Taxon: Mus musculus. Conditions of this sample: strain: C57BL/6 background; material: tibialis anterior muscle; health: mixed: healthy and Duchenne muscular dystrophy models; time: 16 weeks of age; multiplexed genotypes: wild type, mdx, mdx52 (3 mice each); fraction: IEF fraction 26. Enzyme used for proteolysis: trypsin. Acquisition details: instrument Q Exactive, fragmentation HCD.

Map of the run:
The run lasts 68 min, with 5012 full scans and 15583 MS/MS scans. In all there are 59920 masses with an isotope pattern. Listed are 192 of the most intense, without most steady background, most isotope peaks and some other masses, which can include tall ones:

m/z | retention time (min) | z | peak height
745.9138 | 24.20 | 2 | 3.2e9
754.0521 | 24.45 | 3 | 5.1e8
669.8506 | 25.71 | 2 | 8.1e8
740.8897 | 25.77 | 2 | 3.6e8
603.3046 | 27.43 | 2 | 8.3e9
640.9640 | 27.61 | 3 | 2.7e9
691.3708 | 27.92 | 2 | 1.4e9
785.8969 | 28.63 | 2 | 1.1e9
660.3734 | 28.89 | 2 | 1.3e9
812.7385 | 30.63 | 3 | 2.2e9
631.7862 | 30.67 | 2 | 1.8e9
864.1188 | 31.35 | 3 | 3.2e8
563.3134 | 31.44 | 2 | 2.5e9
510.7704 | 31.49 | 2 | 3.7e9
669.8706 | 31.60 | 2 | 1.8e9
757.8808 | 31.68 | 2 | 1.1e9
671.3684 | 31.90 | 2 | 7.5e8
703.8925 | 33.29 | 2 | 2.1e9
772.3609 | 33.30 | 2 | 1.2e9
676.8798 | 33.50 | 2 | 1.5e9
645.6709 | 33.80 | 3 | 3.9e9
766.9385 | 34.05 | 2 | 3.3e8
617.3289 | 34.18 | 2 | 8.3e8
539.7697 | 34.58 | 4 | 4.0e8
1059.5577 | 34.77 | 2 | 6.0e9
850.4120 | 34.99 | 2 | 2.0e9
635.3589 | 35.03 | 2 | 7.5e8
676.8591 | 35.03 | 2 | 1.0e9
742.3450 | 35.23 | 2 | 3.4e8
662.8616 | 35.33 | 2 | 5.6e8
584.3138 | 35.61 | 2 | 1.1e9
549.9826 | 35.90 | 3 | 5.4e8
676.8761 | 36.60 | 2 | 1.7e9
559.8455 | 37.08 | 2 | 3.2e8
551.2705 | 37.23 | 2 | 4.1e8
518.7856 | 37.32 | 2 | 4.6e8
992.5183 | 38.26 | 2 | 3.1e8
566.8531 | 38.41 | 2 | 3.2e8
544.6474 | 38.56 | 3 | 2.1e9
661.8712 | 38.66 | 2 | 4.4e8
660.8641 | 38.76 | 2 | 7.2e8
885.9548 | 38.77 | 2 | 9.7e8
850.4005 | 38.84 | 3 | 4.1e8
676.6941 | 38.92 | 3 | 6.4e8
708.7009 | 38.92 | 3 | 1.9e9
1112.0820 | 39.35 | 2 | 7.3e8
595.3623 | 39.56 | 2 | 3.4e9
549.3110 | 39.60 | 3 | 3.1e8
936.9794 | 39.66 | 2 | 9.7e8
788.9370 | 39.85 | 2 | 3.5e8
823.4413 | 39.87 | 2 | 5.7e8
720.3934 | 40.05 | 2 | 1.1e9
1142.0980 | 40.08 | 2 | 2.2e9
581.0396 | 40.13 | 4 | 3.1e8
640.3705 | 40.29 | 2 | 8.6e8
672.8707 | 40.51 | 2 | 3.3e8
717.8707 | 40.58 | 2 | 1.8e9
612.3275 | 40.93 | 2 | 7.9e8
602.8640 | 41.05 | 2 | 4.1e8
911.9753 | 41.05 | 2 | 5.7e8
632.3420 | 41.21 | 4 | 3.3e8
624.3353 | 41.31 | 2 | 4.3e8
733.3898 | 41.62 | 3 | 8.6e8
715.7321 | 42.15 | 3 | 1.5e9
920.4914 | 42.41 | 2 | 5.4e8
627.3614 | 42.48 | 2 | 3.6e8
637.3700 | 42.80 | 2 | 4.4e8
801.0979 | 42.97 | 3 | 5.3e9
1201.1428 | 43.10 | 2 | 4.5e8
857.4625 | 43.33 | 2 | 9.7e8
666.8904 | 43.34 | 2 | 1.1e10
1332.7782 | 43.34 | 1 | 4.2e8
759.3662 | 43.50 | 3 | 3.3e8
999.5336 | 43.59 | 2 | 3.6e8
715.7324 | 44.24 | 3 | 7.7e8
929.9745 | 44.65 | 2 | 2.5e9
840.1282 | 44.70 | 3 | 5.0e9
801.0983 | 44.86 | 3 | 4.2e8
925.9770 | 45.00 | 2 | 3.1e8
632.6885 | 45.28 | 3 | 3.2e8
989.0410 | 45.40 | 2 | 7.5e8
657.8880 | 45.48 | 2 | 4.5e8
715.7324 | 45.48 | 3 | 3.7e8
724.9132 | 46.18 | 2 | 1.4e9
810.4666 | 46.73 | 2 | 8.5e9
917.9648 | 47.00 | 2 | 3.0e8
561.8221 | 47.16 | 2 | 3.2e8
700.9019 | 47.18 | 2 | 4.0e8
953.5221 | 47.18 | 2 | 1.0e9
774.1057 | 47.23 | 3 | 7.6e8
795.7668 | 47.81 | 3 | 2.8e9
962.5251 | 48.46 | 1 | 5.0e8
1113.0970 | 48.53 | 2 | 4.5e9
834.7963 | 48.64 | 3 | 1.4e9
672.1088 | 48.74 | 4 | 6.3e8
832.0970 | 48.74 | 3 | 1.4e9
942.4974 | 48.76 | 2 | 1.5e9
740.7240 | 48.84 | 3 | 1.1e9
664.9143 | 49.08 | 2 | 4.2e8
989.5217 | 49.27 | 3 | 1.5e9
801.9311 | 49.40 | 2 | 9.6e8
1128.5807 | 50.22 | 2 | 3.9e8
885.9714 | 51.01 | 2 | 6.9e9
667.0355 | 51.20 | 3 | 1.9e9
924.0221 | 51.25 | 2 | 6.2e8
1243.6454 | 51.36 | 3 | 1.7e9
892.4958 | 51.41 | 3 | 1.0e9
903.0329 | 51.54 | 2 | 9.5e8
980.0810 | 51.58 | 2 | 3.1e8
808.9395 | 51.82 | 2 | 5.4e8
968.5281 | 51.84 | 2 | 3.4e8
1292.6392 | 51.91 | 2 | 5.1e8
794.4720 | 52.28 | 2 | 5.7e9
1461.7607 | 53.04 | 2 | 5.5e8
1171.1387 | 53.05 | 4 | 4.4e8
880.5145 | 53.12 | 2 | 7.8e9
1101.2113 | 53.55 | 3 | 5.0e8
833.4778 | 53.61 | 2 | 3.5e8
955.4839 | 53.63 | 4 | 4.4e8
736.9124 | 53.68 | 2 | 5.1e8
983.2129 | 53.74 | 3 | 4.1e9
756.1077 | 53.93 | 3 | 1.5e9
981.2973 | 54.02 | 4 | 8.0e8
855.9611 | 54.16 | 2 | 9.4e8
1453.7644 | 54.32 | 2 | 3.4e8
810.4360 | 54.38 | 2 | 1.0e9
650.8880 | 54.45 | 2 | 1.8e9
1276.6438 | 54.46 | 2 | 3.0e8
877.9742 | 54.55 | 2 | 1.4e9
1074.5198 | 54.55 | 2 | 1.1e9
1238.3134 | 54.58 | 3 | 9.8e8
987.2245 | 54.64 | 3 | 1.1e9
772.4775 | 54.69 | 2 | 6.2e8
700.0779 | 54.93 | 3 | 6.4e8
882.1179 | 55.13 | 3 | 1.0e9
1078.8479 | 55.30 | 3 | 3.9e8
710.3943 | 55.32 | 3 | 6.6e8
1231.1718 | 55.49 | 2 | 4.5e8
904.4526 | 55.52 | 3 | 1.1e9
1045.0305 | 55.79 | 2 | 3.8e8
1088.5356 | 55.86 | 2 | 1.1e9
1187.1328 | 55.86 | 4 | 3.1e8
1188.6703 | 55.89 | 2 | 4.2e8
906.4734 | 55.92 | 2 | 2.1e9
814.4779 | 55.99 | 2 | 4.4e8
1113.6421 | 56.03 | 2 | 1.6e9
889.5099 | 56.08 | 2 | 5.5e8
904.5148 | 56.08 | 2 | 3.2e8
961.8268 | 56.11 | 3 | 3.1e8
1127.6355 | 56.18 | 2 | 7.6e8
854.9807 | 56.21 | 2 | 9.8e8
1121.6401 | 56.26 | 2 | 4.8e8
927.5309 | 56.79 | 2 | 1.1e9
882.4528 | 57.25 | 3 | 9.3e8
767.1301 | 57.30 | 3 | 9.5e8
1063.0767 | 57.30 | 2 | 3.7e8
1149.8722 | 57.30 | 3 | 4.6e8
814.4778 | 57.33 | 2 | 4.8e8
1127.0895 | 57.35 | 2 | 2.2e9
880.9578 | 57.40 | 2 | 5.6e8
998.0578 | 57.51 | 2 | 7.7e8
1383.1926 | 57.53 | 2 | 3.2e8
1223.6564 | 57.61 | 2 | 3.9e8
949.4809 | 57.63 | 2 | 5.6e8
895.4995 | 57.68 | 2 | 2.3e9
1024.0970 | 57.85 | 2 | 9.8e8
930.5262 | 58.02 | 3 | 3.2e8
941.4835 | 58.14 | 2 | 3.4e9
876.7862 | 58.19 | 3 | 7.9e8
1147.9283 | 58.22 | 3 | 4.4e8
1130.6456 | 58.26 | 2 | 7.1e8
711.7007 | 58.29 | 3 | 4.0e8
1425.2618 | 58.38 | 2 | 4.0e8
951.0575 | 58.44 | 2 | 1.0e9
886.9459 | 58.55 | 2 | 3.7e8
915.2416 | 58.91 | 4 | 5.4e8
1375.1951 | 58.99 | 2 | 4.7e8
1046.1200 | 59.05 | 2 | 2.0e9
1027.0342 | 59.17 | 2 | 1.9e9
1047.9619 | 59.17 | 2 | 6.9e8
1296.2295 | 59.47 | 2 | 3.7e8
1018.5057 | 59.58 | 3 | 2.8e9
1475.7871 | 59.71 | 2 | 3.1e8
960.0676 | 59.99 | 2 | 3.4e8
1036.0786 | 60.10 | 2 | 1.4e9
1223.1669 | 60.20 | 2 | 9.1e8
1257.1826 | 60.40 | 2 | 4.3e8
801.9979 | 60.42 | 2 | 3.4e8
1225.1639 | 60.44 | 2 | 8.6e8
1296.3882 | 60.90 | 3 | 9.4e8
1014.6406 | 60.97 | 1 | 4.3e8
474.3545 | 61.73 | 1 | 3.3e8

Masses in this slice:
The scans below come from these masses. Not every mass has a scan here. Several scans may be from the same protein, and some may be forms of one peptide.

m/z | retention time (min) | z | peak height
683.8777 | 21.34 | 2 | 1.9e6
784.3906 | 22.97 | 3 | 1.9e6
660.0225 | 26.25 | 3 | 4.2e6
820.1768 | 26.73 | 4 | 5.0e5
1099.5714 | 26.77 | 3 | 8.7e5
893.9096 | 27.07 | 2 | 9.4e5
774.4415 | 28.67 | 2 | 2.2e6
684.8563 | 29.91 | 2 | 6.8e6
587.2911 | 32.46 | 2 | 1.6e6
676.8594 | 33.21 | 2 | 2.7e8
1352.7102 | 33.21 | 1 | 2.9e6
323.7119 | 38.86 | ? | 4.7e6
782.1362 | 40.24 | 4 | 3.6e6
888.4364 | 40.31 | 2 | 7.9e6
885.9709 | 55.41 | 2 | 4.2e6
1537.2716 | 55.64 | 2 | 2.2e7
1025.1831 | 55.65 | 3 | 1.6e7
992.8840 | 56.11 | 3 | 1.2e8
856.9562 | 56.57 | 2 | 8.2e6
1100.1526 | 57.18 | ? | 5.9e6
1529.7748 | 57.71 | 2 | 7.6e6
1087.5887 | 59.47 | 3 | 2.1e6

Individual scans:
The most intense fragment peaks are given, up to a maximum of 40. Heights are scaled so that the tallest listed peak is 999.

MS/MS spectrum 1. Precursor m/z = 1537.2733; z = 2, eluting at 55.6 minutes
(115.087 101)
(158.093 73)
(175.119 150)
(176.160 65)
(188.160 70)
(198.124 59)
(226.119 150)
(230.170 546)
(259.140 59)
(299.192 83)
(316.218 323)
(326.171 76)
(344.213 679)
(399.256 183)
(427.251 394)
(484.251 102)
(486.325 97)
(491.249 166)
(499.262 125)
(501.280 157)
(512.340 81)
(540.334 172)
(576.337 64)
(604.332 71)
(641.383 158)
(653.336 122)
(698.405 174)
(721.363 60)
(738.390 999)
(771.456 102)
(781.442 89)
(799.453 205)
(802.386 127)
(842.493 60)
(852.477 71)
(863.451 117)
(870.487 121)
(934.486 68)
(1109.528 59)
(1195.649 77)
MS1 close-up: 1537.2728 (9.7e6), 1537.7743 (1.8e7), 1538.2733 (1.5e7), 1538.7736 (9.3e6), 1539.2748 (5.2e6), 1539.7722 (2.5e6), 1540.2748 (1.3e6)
What it could be:
1. [+229.1629]-NM[+15.9949]ITGTAPLDGC[+57.0215]ILVVAANDGPM[+15.9949]PQTR, 90%
What each peak is:
(115.087 101) (none)
(158.093 73) (y1-NH3)
(175.119 150) (y1)
(176.160 65) (none)
(188.160 70) (none)
(198.124 59) (none)
(226.119 150) (none)
(230.170 546) (cleaved tag)
(259.140 59) (y2-NH3)
(299.192 83) (none)
(316.218 323) (a1)
(326.171 76) (int PLD)
(344.213 679) (b1)
(399.256 183) (none)
(427.251 394) (b2-CH4SO)
(484.251 102) (y4-NH3)
(486.325 97) (none)
(491.249 166) (b2)
(499.262 125) (none)
(501.280 157) (y4)
(512.340 81) (none)
(540.334 172) (b3-CH4SO)
(576.337 64) (a3)
(604.332 71) (b3)
(641.383 158) (b4-CH4SO)
(653.336 122) (none)
(698.405 174) (b5-CH4SO)
(721.363 60) (none)
(738.390 999) (y7-CH4SO)
(771.456 102) (none)
(781.442 89) (none)
(799.453 205) (b6-CH4SO)
(802.386 127) (y7)
(842.493 60) (none)
(852.477 71) (none)
(863.451 117) (b6)
(870.487 121) (b7-CH4SO)
(934.486 68) (b7)
(1109.528 59) (y11-CH4SO)
(1195.649 77) (b10-CH4SO)

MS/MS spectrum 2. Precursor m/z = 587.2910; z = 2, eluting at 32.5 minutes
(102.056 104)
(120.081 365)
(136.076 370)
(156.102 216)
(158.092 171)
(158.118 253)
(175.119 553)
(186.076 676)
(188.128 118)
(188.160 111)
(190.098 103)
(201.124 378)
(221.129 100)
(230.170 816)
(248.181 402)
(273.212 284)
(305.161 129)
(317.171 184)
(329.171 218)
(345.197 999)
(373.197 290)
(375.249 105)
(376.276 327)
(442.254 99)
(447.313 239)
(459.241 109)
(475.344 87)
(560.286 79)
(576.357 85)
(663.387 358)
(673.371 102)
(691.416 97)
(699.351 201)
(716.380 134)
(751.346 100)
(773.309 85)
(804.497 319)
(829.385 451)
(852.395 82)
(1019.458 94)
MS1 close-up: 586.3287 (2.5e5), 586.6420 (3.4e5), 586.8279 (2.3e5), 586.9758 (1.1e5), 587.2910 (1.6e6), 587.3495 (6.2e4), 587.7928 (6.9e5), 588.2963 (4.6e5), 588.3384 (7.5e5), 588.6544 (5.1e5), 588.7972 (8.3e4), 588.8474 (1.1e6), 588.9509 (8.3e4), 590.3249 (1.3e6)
What it could be:
1. [+229.1629]-N[+0.9840]NEYTFR, 90%
2. [+229.1629]-DSEYQFR, 5%
The fragments do not clearly separate these candidates.
What each peak is (first sequence):
(102.056 104) (imm(E))
(120.081 365) (imm(F))
(136.076 370) (imm(Y))
(156.102 216) (none)
(158.092 171) (y1-NH3)
(158.118 253) (none)
(175.119 553) (y1)
(186.076 676) (none)
(188.128 118) (none)
(188.160 111) (none)
(190.098 103) (none)
(201.124 378) (none)
(221.129 100) (none)
(230.170 816) (cleaved tag)
(248.181 402) (none)
(273.212 284) (none)
(305.161 129) (y2-NH3)
(317.171 184) (none)
(329.171 218) (none)
(345.197 999) (b1)
(373.197 290) (none)
(375.249 105) (none)
(376.276 327) (none)
(442.254 99) (none)
(447.313 239) (none)
(459.241 109) (b2)
(475.344 87) (none)
(560.286 79) (a3)
(576.357 85) (none)
(663.387 358) (none)
(673.371 102) (none)
(691.416 97) (none)
(699.351 201) (none)
(716.380 134) (none)
(751.346 100) (b4)
(773.309 85) (none)
(804.497 319) (none)
(829.385 451) (y6)
(852.395 82) (b5)
(1019.458 94) (none)

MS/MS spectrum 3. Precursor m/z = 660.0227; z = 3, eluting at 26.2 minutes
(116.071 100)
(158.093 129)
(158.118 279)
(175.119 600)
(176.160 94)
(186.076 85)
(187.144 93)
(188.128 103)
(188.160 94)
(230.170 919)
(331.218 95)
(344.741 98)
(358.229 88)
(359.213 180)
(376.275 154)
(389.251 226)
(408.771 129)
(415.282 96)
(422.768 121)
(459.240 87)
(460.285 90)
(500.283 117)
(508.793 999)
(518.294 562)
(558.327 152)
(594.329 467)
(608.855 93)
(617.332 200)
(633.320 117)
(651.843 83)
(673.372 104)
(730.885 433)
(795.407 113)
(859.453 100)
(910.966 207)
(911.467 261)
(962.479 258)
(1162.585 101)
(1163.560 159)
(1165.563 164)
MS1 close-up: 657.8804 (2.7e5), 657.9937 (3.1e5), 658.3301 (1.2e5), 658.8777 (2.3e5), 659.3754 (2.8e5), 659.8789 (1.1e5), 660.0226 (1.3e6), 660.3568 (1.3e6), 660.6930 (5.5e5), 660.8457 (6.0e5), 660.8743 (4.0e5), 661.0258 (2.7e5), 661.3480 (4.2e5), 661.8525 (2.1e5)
What it could be:
1. [+229.1629]-EK[+229.1629]QGDVTEDETIR, 99%
What each peak is:
(116.071 100) (none)
(158.093 129) (y1-NH3)
(158.118 279) (none)
(175.119 600) (y1)
(176.160 94) (none)
(186.076 85) (none)
(187.144 93) (none)
(188.128 103) (none)
(188.160 94) (none)
(230.170 919) (cleaved tag)
(331.218 95) (a1)
(344.741 98) (none)
(358.229 88) (none)
(359.213 180) (b1)
(376.275 154) (none)
(389.251 226) (y3)
(408.771 129) (none)
(415.282 96) (none)
(422.768 121) (b3++)
(459.240 87) (none)
(460.285 90) (none)
(500.283 117) (y4-H2O)
(508.793 999) (b5++)
(518.294 562) (y4)
(558.327 152) (b6++)
(594.329 467) (none)
(608.855 93) (b7++)
(617.332 200) (none)
(633.320 117) (y5)
(651.843 83) (none)
(673.372 104) (b8++)
(730.885 433) (b9++)
(795.407 113) (b10++)
(859.453 100) (none)
(910.966 207) (none)
(911.467 261) (none)
(962.479 258) (y8)
(1162.585 101) (none)
(1163.560 159) (none)
(1165.563 164) (none)

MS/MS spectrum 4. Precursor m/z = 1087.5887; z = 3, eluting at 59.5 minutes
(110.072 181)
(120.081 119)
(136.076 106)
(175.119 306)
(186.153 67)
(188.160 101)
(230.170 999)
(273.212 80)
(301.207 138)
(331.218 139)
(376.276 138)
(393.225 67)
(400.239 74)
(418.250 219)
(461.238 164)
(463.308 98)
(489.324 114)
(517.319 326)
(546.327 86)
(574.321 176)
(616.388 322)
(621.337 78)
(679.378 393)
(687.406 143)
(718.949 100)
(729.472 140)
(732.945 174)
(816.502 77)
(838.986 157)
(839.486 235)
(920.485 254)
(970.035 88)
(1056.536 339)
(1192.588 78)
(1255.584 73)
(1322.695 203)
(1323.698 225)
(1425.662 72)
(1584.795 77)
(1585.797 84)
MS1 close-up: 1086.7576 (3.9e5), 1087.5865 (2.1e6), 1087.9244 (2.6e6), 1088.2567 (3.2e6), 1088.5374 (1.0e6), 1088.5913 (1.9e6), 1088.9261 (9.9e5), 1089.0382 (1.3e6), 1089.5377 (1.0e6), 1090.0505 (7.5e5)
What it could be:
1. [+229.1629]-TSVVLSW[+3.9949]TK[+229.1629]PDFDGGSIITDYLVER, 40%
What each peak is:
(110.072 181) (none)
(120.081 119) (imm(F))
(136.076 106) (imm(Y))
(175.119 306) (y1)
(186.153 67) (none)
(188.160 101) (none)
(230.170 999) (cleaved tag)
(273.212 80) (none)
(301.207 138) (none)
(331.218 139) (b1)
(376.276 138) (none)
(393.225 67) (none)
(400.239 74) (b2-H2O)
(418.250 219) (b2)
(461.238 164) (none)
(463.308 98) (none)
(489.324 114) (a3)
(517.319 326) (b3)
(546.327 86) (none)
(574.321 176) (none)
(616.388 322) (b4)
(621.337 78) (none)
(679.378 393) (y5)
(687.406 143) (none)
(718.949 100) (none)
(729.472 140) (b5)
(732.945 174) (b9++)
(816.502 77) (b6)
(838.986 157) (b11++)
(839.486 235) (b11++ M+1)
(920.485 254) (none)
(970.035 88) (b13++)
(1056.536 339) (none)
(1192.588 78) (none)
(1255.584 73) (none)
(1322.695 203) (y12)
(1323.698 225) (y12 M+1)
(1425.662 72) (none)
(1584.795 77) (y14)
(1585.797 84) (y14 M+1)

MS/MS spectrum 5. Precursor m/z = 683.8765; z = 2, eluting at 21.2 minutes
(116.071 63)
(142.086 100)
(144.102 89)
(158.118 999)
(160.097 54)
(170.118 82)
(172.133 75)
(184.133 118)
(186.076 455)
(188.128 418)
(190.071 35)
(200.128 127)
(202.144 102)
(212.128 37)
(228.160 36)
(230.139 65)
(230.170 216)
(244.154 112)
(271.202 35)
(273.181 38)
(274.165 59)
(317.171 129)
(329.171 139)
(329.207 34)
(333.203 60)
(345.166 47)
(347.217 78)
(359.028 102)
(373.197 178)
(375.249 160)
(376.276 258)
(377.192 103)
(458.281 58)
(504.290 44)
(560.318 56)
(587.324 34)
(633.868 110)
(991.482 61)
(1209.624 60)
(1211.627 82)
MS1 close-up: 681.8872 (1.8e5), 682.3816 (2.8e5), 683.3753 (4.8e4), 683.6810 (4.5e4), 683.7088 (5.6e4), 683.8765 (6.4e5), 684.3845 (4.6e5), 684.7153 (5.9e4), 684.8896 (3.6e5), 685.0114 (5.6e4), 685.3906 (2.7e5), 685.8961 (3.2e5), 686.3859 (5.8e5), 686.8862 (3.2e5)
What it could be:
1. [+229.1629]-K[+100.0160]ETSTDK[+229.1629], 35%
What each peak is:
(116.071 63) (none)
(142.086 100) (none)
(144.102 89) (none)
(158.118 999) (none)
(160.097 54) (none)
(170.118 82) (none)
(172.133 75) (none)
(184.133 118) (none)
(186.076 455) (none)
(188.128 418) (none)
(190.071 35) (none)
(200.128 127) (none)
(202.144 102) (none)
(212.128 37) (none)
(228.160 36) (none)
(230.139 65) (none)
(230.170 216) (cleaved tag)
(244.154 112) (none)
(271.202 35) (none)
(273.181 38) (none)
(274.165 59) (none)
(317.171 129) (none)
(329.171 139) (none)
(329.207 34) (none)
(333.203 60) (none)
(345.166 47) (none)
(347.217 78) (none)
(359.028 102) (none)
(373.197 178) (none)
(375.249 160) (none)
(376.276 258) (y1)
(377.192 103) (none)
(458.281 58) (b1)
(504.290 44) (none)
(560.318 56) (none)
(587.324 34) (b2)
(633.868 110) (none)
(991.482 61) (b6)
(1209.624 60) (none)
(1211.627 82) (none)

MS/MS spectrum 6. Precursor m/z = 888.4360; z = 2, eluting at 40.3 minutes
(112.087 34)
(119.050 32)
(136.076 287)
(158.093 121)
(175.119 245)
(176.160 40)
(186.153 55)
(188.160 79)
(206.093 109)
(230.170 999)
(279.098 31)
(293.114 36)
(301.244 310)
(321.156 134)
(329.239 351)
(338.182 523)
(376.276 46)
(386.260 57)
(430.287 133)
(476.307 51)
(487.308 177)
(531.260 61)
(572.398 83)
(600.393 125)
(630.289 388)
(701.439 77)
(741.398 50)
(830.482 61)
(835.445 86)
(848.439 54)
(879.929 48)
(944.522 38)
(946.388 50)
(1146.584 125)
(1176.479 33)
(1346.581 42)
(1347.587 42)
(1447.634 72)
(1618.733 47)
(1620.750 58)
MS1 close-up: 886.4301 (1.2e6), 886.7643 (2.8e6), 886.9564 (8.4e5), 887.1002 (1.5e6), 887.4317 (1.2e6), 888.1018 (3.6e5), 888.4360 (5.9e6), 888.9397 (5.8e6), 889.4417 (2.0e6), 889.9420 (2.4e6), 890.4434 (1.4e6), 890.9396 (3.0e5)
What it could be:
1. [+229.1629]-VTGLTENSDYQ[+0.9840]YR, 98%
What each peak is:
(112.087 34) (imm(R-NH3))
(119.050 32) (none)
(136.076 287) (imm(Y))
(158.093 121) (y1-NH3)
(175.119 245) (y1)
(176.160 40) (none)
(186.153 55) (none)
(188.160 79) (none)
(206.093 109) (none)
(230.170 999) (cleaved tag)
(279.098 31) (int DY)
(293.114 36) (int YQ[+0.9840])
(301.244 310) (a1)
(321.156 134) (y2-NH3)
(329.239 351) (b1)
(338.182 523) (y2)
(376.276 46) (none)
(386.260 57) (none)
(430.287 133) (b2)
(476.307 51) (none)
(487.308 177) (b3)
(531.260 61) (none)
(572.398 83) (a4)
(600.393 125) (b4)
(630.289 388) (y4)
(701.439 77) (b5)
(741.398 50) (none)
(830.482 61) (b6)
(835.445 86) (none)
(848.439 54) (none)
(879.929 48) (precursor-NH3++)
(944.522 38) (b7)
(946.388 50) (y7)
(1146.584 125) (b9)
(1176.479 33) (y9)
(1346.581 42) (y11)
(1347.587 42) (y11 M+1)
(1447.634 72) (y12)
(1618.733 47) (none)
(1620.750 58) (none)

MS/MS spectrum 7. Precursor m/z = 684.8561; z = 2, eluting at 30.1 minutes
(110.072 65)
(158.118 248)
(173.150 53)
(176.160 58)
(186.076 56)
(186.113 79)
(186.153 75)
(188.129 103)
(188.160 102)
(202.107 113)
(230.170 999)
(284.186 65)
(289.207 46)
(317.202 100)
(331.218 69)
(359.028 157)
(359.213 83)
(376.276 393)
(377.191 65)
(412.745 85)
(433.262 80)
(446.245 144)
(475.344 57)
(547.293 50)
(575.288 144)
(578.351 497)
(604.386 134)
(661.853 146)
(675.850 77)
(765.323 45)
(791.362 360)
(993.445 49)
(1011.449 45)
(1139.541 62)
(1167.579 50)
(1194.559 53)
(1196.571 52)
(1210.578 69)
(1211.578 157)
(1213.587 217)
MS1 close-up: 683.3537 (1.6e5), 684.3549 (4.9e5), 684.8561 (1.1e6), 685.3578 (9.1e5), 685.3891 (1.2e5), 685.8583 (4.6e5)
What it could be:
1. [+229.1629]-SEETDW[+15.9949]K[+229.1629], 90%
What each peak is:
(110.072 65) (none)
(158.118 248) (none)
(173.150 53) (none)
(176.160 58) (none)
(186.076 56) (none)
(186.113 79) (none)
(186.153 75) (none)
(188.129 103) (none)
(188.160 102) (none)
(202.107 113) (none)
(230.170 999) (cleaved tag)
(284.186 65) (none)
(289.207 46) (a1)
(317.202 100) (b1)
(331.218 69) (none)
(359.028 157) (none)
(359.213 83) (none)
(376.276 393) (y1)
(377.191 65) (none)
(412.745 85) (none)
(433.262 80) (none)
(446.245 144) (b2)
(475.344 57) (none)
(547.293 50) (a3)
(575.288 144) (b3)
(578.351 497) (y2)
(604.386 134) (none)
(661.853 146) (none)
(675.850 77) (precursor-H2O++)
(765.323 45) (none)
(791.362 360) (b5)
(993.445 49) (b6)
(1011.449 45) (none)
(1139.541 62) (none)
(1167.579 50) (none)
(1194.559 53) (none)
(1196.571 52) (none)
(1210.578 69) (none)
(1211.578 157) (none)
(1213.587 217) (none)

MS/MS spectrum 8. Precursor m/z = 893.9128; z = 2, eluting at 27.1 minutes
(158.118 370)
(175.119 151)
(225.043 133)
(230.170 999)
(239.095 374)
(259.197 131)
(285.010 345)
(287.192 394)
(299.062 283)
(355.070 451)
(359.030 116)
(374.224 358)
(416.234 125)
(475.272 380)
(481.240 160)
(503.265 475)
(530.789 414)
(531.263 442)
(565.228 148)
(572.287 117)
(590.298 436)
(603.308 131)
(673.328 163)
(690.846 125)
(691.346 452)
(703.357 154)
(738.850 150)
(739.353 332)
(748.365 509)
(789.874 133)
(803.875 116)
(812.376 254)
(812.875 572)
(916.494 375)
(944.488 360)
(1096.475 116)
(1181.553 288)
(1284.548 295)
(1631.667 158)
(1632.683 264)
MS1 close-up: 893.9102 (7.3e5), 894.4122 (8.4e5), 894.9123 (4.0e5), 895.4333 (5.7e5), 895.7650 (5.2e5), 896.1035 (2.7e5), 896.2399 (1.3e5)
What it could be:
1. [+229.1629]-GSESTGPVTC[+57.0215]RDEY, 99%
What each peak is:
(158.118 370) (none)
(175.119 151) (none)
(225.043 133) (none)
(230.170 999) (cleaved tag)
(239.095 374) (none)
(259.197 131) (a1)
(285.010 345) (none)
(287.192 394) (b1)
(299.062 283) (none)
(355.070 451) (none)
(359.030 116) (none)
(374.224 358) (b2)
(416.234 125) (none)
(475.272 380) (a3)
(481.240 160) (none)
(503.265 475) (b3)
(530.789 414) (none)
(531.263 442) (none)
(565.228 148) (y4-NH3)
(572.287 117) (b4-H2O)
(590.298 436) (b4)
(603.308 131) (none)
(673.328 163) (b5-H2O)
(690.846 125) (none)
(691.346 452) (b5)
(703.357 154) (none)
(738.850 150) (b12++)
(739.353 332) (none)
(748.365 509) (b6)
(789.874 133) (none)
(803.875 116) (none)
(812.376 254) (none)
(812.875 572) (none)
(916.494 375) (a8)
(944.488 360) (b8)
(1096.475 116) (y9)
(1181.553 288) (none)
(1284.548 295) (y11)
(1631.667 158) (none)
(1632.683 264) (none)

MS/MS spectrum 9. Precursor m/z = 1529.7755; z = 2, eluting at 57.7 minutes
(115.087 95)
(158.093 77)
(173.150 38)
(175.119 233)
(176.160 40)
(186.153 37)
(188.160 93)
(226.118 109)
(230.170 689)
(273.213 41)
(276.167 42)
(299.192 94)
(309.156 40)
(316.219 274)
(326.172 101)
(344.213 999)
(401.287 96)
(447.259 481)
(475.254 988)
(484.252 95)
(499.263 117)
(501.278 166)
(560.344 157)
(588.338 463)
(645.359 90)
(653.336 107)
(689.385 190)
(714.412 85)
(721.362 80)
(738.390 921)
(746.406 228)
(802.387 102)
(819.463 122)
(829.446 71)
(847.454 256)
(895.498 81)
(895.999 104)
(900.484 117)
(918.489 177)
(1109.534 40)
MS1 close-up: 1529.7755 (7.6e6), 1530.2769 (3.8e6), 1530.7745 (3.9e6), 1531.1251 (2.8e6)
What it could be:
1. [+229.1629]-NMITGTAPLDGC[+57.0215]ILVVAANDGPM[+15.9949]PQTR isolated at M+1, 70%
2. [+229.1629]-NMITGTAPLDGC[+57.0215]ILVVAANDGP[+15.9949]MPQTR isolated at M+1, 15%
Same sequence; the site is what is uncertain.
What each peak is (first sequence):
(115.087 95) (none)
(158.093 77) (y1-NH3)
(173.150 38) (none)
(175.119 233) (y1)
(176.160 40) (none)
(186.153 37) (none)
(188.160 93) (none)
(226.118 109) (int PQ)
(230.170 689) (cleaved tag)
(273.213 41) (none)
(276.167 42) (y2)
(299.192 94) (none)
(309.156 40) (none)
(316.219 274) (a1)
(326.172 101) (int PLD)
(344.213 999) (b1)
(401.287 96) (none)
(447.259 481) (a2)
(475.254 988) (b2)
(484.252 95) (y4-NH3)
(499.263 117) (none)
(501.278 166) (y4)
(560.344 157) (a3)
(588.338 463) (b3)
(645.359 90) (none)
(653.336 107) (none)
(689.385 190) (b4)
(714.412 85) (none)
(721.362 80) (none)
(738.390 921) (y7-CH4SO)
(746.406 228) (b5)
(802.387 102) (y7)
(819.463 122) (a6)
(829.446 71) (b6-H2O)
(847.454 256) (b6)
(895.498 81) (none)
(895.999 104) (none)
(900.484 117) (b7-H2O)
(918.489 177) (b7)
(1109.534 40) (y11-CH4SO)

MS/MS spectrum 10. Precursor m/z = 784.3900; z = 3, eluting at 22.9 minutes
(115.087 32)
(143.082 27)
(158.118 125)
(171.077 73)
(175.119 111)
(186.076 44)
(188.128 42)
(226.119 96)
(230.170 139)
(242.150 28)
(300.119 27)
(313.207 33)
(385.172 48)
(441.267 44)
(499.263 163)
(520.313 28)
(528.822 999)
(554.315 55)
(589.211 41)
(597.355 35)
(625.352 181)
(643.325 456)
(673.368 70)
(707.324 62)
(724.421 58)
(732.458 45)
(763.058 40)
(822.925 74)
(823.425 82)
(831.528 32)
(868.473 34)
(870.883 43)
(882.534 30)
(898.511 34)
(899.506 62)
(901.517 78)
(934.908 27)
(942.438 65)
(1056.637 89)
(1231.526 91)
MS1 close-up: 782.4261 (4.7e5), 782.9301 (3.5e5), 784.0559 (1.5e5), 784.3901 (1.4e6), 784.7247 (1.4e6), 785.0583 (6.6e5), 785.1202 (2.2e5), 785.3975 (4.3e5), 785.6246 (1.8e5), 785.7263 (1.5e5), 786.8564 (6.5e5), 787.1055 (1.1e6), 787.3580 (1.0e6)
What it could be:
1. [+229.1629]-M[+15.9949]GASDPSDSSDPQVAK[+229.1629]ER, 90%
What each peak is:
(115.087 32) (none)
(143.082 27) (none)
(158.118 125) (none)
(171.077 73) (none)
(175.119 111) (y1)
(186.076 44) (none)
(188.128 42) (none)
(226.119 96) (none)
(230.170 139) (cleaved tag)
(242.150 28) (none)
(300.119 27) (int SDP)
(313.207 33) (none)
(385.172 48) (none)
(441.267 44) (b3-CH4SO)
(499.263 163) (none)
(520.313 28) (y7-NH3++)
(528.822 999) (y7++)
(554.315 55) (none)
(589.211 41) (int PSDSSD)
(597.355 35) (none)
(625.352 181) (none)
(643.325 456) (b5-CH4SO)
(673.368 70) (y10++)
(707.324 62) (b5)
(724.421 58) (none)
(732.458 45) (y4)
(763.058 40) (precursor-CH4SO+++)
(822.925 74) (y13++)
(823.425 82) (y13++ M+1)
(831.528 32) (y5)
(868.473 34) (none)
(870.883 43) (none)
(882.534 30) (none)
(898.511 34) (none)
(899.506 62) (none)
(901.517 78) (none)
(934.908 27) (none)
(942.438 65) (b8-CH4SO)
(1056.637 89) (y7)
(1231.526 91) (b11-CH4SO)

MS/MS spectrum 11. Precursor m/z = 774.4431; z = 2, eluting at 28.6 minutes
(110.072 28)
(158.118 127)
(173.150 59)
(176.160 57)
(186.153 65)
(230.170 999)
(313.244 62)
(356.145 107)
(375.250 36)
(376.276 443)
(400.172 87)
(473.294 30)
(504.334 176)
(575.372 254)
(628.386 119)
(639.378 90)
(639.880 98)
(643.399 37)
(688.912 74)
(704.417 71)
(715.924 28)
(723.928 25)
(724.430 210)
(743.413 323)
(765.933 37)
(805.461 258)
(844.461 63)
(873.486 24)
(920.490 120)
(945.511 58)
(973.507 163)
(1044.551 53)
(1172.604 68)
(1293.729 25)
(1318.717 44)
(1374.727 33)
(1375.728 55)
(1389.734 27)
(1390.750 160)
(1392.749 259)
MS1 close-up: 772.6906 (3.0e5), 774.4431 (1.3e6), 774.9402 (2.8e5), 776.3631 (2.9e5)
What it could be:
1. [+229.1629]-AVK[+100.0160]DTEAQK[+229.1629], 90%
What each peak is:
(110.072 28) (none)
(158.118 127) (none)
(173.150 59) (none)
(176.160 57) (none)
(186.153 65) (none)
(230.170 999) (cleaved tag)
(313.244 62) (none)
(356.145 107) (none)
(375.250 36) (none)
(376.276 443) (y1)
(400.172 87) (none)
(473.294 30) (none)
(504.334 176) (y2)
(575.372 254) (y3)
(628.386 119) (b3)
(639.378 90) (none)
(639.880 98) (none)
(643.399 37) (none)
(688.912 74) (none)
(704.417 71) (y4)
(715.924 28) (none)
(723.928 25) (none)
(724.430 210) (none)
(743.413 323) (b4)
(765.933 37) (precursor-NH3++)
(805.461 258) (y5)
(844.461 63) (b5)
(873.486 24) (none)
(920.490 120) (y6)
(945.511 58) (a6)
(973.507 163) (b6)
(1044.551 53) (b7)
(1172.604 68) (b8)
(1293.729 25) (none)
(1318.717 44) (none)
(1374.727 33) (none)
(1375.728 55) (none)
(1389.734 27) (none)
(1390.750 160) (none)
(1392.749 259) (none)

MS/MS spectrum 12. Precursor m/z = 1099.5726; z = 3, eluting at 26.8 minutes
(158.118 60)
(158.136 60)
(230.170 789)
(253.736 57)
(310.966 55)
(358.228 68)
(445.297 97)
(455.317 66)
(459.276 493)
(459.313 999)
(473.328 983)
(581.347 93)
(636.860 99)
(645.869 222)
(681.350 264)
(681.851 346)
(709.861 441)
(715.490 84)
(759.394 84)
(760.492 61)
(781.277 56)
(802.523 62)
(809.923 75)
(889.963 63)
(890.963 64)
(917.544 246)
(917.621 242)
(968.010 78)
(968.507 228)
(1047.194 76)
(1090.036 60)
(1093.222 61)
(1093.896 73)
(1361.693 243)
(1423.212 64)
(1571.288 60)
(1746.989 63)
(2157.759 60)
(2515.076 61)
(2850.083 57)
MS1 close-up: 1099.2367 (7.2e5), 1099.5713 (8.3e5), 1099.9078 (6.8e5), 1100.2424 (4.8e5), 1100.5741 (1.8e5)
What it could be:
1. [+229.1629]-QK[+229.1629]SDAEEDGVTGSQDEEDSK[+229.1629]PK[+229.1629] isolated at M+1, 99%
What each peak is:
(158.118 60) (none)
(158.136 60) (none)
(230.170 789) (cleaved tag)
(253.736 57) (none)
(310.966 55) (none)
(358.228 68) (b1)
(445.297 97) (int K[+229.1629]S)
(455.317 66) (y2-H2O)
(459.276 493) (b4++)
(459.313 999) (y4++)
(473.328 983) (y2)
(581.347 93) (y6++)
(636.860 99) (y7-H2O++)
(645.869 222) (y7++)
(681.350 264) (b8++)
(681.851 346) (b8++ M+1)
(709.861 441) (b9++)
(715.490 84) (b2)
(759.394 84) (b10++)
(760.492 61) (none)
(781.277 56) (none)
(802.523 62) (b3)
(809.923 75) (b11++)
(889.963 63) (y12++)
(890.963 64) (none)
(917.544 246) (b4)
(917.621 242) (y4)
(968.010 78) (y14++)
(968.507 228) (y14++ M+1)
(1047.194 76) (none)
(1090.036 60) (y16++)
(1093.222 61) (precursor-H2O+++)
(1093.896 73) (none)
(1361.693 243) (b8)
(1423.212 64) (none)
(1571.288 60) (none)
(1746.989 63) (none)
(2157.759 60) (none)
(2515.076 61) (none)
(2850.083 57) (none)

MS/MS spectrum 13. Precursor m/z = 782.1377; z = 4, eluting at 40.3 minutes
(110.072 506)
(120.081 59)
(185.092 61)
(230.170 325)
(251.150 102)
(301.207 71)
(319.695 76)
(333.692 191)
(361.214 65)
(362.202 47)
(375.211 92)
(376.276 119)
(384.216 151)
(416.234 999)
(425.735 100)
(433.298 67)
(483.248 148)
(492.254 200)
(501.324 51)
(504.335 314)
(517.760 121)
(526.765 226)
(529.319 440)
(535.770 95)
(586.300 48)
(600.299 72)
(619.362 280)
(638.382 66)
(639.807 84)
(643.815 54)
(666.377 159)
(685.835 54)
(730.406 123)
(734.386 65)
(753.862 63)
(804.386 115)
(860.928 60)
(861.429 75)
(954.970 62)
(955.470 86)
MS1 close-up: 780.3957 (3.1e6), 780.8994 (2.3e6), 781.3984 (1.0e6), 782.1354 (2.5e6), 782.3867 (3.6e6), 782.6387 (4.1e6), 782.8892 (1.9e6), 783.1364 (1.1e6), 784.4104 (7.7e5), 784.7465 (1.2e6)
What it could be:
1. [+229.1629]-ADIHTTDSFSTLTVENC[+57.0215]NRN[+0.9840]DAGK[+229.1629], 95%
What each peak is:
(110.072 506) (imm(H))
(120.081 59) (imm(F))
(185.092 61) (none)
(230.170 325) (cleaved tag)
(251.150 102) (int IH)
(301.207 71) (b1)
(319.695 76) (none)
(333.692 191) (b4++)
(361.214 65) (none)
(362.202 47) (none)
(375.211 92) (b5-H2O++)
(376.276 119) (y1)
(384.216 151) (b5++)
(416.234 999) (b2)
(425.735 100) (b6-H2O++)
(433.298 67) (y2)
(483.248 148) (b7-H2O++)
(492.254 200) (b7++)
(501.324 51) (a3)
(504.335 314) (y3)
(517.760 121) (none)
(526.765 226) (b8-H2O++)
(529.319 440) (b3)
(535.770 95) (b8++)
(586.300 48) (none)
(600.299 72) (b9-H2O++)
(619.362 280) (y4)
(638.382 66) (a4)
(639.807 84) (y9++)
(643.815 54) (b10-H2O++)
(666.377 159) (b4)
(685.835 54) (none)
(730.406 123) (none)
(734.386 65) (y5)
(753.862 63) (y11++)
(804.386 115) (y12++)
(860.928 60) (y13++)
(861.429 75) (y13++ M+1)
(954.970 62) (y15++)
(955.470 86) (y15++ M+1)

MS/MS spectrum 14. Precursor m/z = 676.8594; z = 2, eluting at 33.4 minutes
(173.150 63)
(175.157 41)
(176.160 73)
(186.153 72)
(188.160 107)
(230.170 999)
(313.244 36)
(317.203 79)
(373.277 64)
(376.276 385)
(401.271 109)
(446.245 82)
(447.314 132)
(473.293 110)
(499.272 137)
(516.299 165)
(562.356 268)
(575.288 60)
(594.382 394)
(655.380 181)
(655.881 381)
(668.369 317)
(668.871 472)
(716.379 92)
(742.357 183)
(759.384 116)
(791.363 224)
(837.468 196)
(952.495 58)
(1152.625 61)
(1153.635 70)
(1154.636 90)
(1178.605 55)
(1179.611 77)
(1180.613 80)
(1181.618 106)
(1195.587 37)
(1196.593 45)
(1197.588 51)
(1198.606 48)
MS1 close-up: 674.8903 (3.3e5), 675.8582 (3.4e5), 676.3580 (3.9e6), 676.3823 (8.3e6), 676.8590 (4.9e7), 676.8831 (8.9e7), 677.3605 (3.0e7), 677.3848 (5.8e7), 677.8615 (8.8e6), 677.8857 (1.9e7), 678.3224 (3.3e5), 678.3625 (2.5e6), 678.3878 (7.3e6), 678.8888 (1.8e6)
Against scan 7, the neutral mass is about 15.99 Da lighter. Shared peaks include that scan's b1, b2, b3, b5 and y1. Shifted by that mass: that scan's y2 to 562.36.
What it could be:
1. [+229.1629]-SEETDWK[+229.1629], 95%
What each peak is:
(173.150 63) (none)
(175.157 41) (none)
(176.160 73) (none)
(186.153 72) (none)
(188.160 107) (none)
(230.170 999) (cleaved tag)
(313.244 36) (none)
(317.203 79) (b1)
(373.277 64) (none)
(376.276 385) (y1)
(401.271 109) (none)
(446.245 82) (b2)
(447.314 132) (none)
(473.293 110) (none)
(499.272 137) (none)
(516.299 165) (none)
(562.356 268) (y2)
(575.288 60) (b3)
(594.382 394) (none)
(655.380 181) (none)
(655.881 381) (none)
(668.369 317) (none)
(668.871 472) (none)
(716.379 92) (none)
(742.357 183) (none)
(759.384 116) (none)
(791.363 224) (b5)
(837.468 196) (none)
(952.495 58) (none)
(1152.625 61) (none)
(1153.635 70) (none)
(1154.636 90) (none)
(1178.605 55) (none)
(1179.611 77) (none)
(1180.613 80) (none)
(1181.618 106) (none)
(1195.587 37) (none)
(1196.593 45) (none)
(1197.588 51) (none)
(1198.606 48) (none)

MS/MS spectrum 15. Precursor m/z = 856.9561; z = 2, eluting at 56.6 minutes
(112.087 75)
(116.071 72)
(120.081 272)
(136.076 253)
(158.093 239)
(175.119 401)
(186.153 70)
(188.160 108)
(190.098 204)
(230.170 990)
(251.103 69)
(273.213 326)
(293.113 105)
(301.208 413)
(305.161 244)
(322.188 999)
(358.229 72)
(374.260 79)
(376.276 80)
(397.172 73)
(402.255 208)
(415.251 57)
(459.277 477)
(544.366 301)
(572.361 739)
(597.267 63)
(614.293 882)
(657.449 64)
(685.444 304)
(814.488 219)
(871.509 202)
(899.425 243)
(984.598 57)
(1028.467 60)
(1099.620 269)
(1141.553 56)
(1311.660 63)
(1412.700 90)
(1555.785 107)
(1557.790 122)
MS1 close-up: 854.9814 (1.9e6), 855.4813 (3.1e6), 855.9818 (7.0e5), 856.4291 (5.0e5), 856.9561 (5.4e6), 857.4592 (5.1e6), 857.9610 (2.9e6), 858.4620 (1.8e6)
What it could be:
1. [+229.1629]-ATGLIEGLDYQ[+0.9840]FR, 98%
What each peak is:
(112.087 75) (imm(R-NH3))
(116.071 72) (none)
(120.081 272) (imm(F))
(136.076 253) (imm(Y))
(158.093 239) (y1-NH3)
(175.119 401) (y1)
(186.153 70) (none)
(188.160 108) (none)
(190.098 204) (none)
(230.170 990) (cleaved tag)
(251.103 69) (none)
(273.213 326) (a1)
(293.113 105) (int YQ[+0.9840])
(301.208 413) (b1)
(305.161 244) (y2-NH3)
(322.188 999) (y2)
(358.229 72) (none)
(374.260 79) (a2)
(376.276 80) (none)
(397.172 73) (none)
(402.255 208) (b2)
(415.251 57) (none)
(459.277 477) (b3)
(544.366 301) (a4)
(572.361 739) (b4)
(597.267 63) (y4-NH3)
(614.293 882) (y4)
(657.449 64) (a5)
(685.444 304) (b5)
(814.488 219) (b6)
(871.509 202) (b7)
(899.425 243) (y7)
(984.598 57) (b8)
(1028.467 60) (y8)
(1099.620 269) (b9)
(1141.553 56) (y9)
(1311.660 63) (y11)
(1412.700 90) (y12)
(1555.785 107) (none)
(1557.790 122) (none)

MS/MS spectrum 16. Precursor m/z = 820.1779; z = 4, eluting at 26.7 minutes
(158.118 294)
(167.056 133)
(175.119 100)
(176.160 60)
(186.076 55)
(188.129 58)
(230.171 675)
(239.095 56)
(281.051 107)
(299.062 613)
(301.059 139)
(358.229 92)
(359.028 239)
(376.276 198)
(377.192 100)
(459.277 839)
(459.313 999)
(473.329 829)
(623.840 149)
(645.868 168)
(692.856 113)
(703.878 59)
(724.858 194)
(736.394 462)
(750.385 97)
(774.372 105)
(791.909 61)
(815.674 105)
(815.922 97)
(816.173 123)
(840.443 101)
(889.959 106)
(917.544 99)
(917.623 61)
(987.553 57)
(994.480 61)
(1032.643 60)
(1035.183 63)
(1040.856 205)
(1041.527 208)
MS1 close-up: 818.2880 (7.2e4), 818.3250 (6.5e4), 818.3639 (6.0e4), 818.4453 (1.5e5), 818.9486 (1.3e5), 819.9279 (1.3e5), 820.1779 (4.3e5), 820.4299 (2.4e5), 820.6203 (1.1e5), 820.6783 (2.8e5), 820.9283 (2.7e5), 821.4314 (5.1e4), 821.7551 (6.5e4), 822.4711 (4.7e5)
What it could be:
1. [+229.1629]-QK[+229.1629]SDAEED[-18.0106]GVTGSQDEEDSK[+229.1629]PK[+229.1629], 30%
What each peak is:
(158.118 294) (none)
(167.056 133) (none)
(175.119 100) (none)
(176.160 60) (none)
(186.076 55) (none)
(188.129 58) (none)
(230.171 675) (cleaved tag)
(239.095 56) (none)
(281.051 107) (none)
(299.062 613) (none)
(301.059 139) (none)
(358.229 92) (b1)
(359.028 239) (none)
(376.276 198) (y1)
(377.192 100) (none)
(459.277 839) (b4++)
(459.313 999) (y4++)
(473.329 829) (y2)
(623.840 149) (b7++)
(645.868 168) (y7++)
(692.856 113) (none)
(703.878 59) (none)
(724.858 194) (none)
(736.394 462) (none)
(750.385 97) (b10++)
(774.372 105) (none)
(791.909 61) (b11-H2O++)
(815.674 105) (precursor-H2O++++)
(815.922 97) (precursor-NH3++++)
(816.173 123) (precursor-NH3++++ M+1)
(840.443 101) (none)
(889.959 106) (y12++)
(917.544 99) (b4)
(917.623 61) (y4)
(987.553 57) (none)
(994.480 61) (b15++)
(1032.643 60) (y5)
(1035.183 63) (none)
(1040.856 205) (none)
(1041.527 208) (none)

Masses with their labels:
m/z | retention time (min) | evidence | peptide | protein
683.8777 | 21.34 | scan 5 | [+229.1629]-K[+100.0160]ETSTDK[+229.1629] (only a guess) | Ttn, if the peptide is right
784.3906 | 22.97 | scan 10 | [+229.1629]-M[+15.9949]GASDPSDSSDPQVAK[+229.1629]ER | Ttn
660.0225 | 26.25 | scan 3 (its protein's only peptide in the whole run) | [+229.1629]-EK[+229.1629]QGDVTEDETIR | Vps36 (rests on one peptide)
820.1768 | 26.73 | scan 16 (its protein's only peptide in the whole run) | [+229.1629]-QK[+229.1629]SDAEED[-18.0106]GVTGSQDEEDSK[+229.1629]PK[+229.1629] (only a guess) | Canx, if the peptide is right (rests on one peptide)
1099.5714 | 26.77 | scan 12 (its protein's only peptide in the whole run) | [+229.1629]-QK[+229.1629]SDAEEDGVTGSQDEEDSK[+229.1629]PK[+229.1629] isolated at M+1 | Canx (rests on one peptide)
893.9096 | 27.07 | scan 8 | [+229.1629]-GSESTGPVTC[+57.0215]RDEY | Ttn
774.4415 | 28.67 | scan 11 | [+229.1629]-AVK[+100.0160]DTEAQK[+229.1629] | Ttn
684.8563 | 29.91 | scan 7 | [+229.1629]-SEETDW[+15.9949]K[+229.1629] | Ttn
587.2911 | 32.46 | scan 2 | [+229.1629]-N[+0.9840]NEYTFR | Ttn
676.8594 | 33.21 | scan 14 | [+229.1629]-SEETDWK[+229.1629] | Ttn
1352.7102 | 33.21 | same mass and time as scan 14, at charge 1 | [+229.1629]-SEETDWK[+229.1629] | Ttn
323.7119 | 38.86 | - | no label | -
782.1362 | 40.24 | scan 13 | [+229.1629]-ADIHTTDSFSTLTVENC[+57.0215]NRN[+0.9840]DAGK[+229.1629] | Ttn
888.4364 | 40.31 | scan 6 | [+229.1629]-VTGLTENSDYQ[+0.9840]YR | Ttn
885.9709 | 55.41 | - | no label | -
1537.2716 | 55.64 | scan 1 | [+229.1629]-NM[+15.9949]ITGTAPLDGC[+57.0215]ILVVAANDGPM[+15.9949]PQTR | Tufm
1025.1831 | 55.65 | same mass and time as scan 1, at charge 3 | [+229.1629]-NM[+15.9949]ITGTAPLDGC[+57.0215]ILVVAANDGPM[+15.9949]PQTR | Tufm
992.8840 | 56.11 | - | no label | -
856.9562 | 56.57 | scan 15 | [+229.1629]-ATGLIEGLDYQ[+0.9840]FR | Ttn
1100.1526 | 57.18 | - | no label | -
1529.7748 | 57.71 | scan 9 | [+229.1629]-NMITGTAPLDGC[+57.0215]ILVVAANDGPM[+15.9949]PQTR isolated at M+1 (site uncertain) | Tufm
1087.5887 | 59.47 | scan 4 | [+229.1629]-TSVVLSW[+3.9949]TK[+229.1629]PDFDGGSIITDYLVER (only a guess) | Ttn, if the peptide is right

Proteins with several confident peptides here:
- Scans 2, 6, 7, 8, 10, 11, 13, 14 and 15: 8 peptides of Titin (Ttn, A2ASS6). These scans cover residues 27914-27920, 27952-27969, 28916-28928, 29607-29619, 30191-30214, 30817-30830, 30996-31002 and 34732-34740 of its 35213 residues. Scans 4 and 5 may belong here too.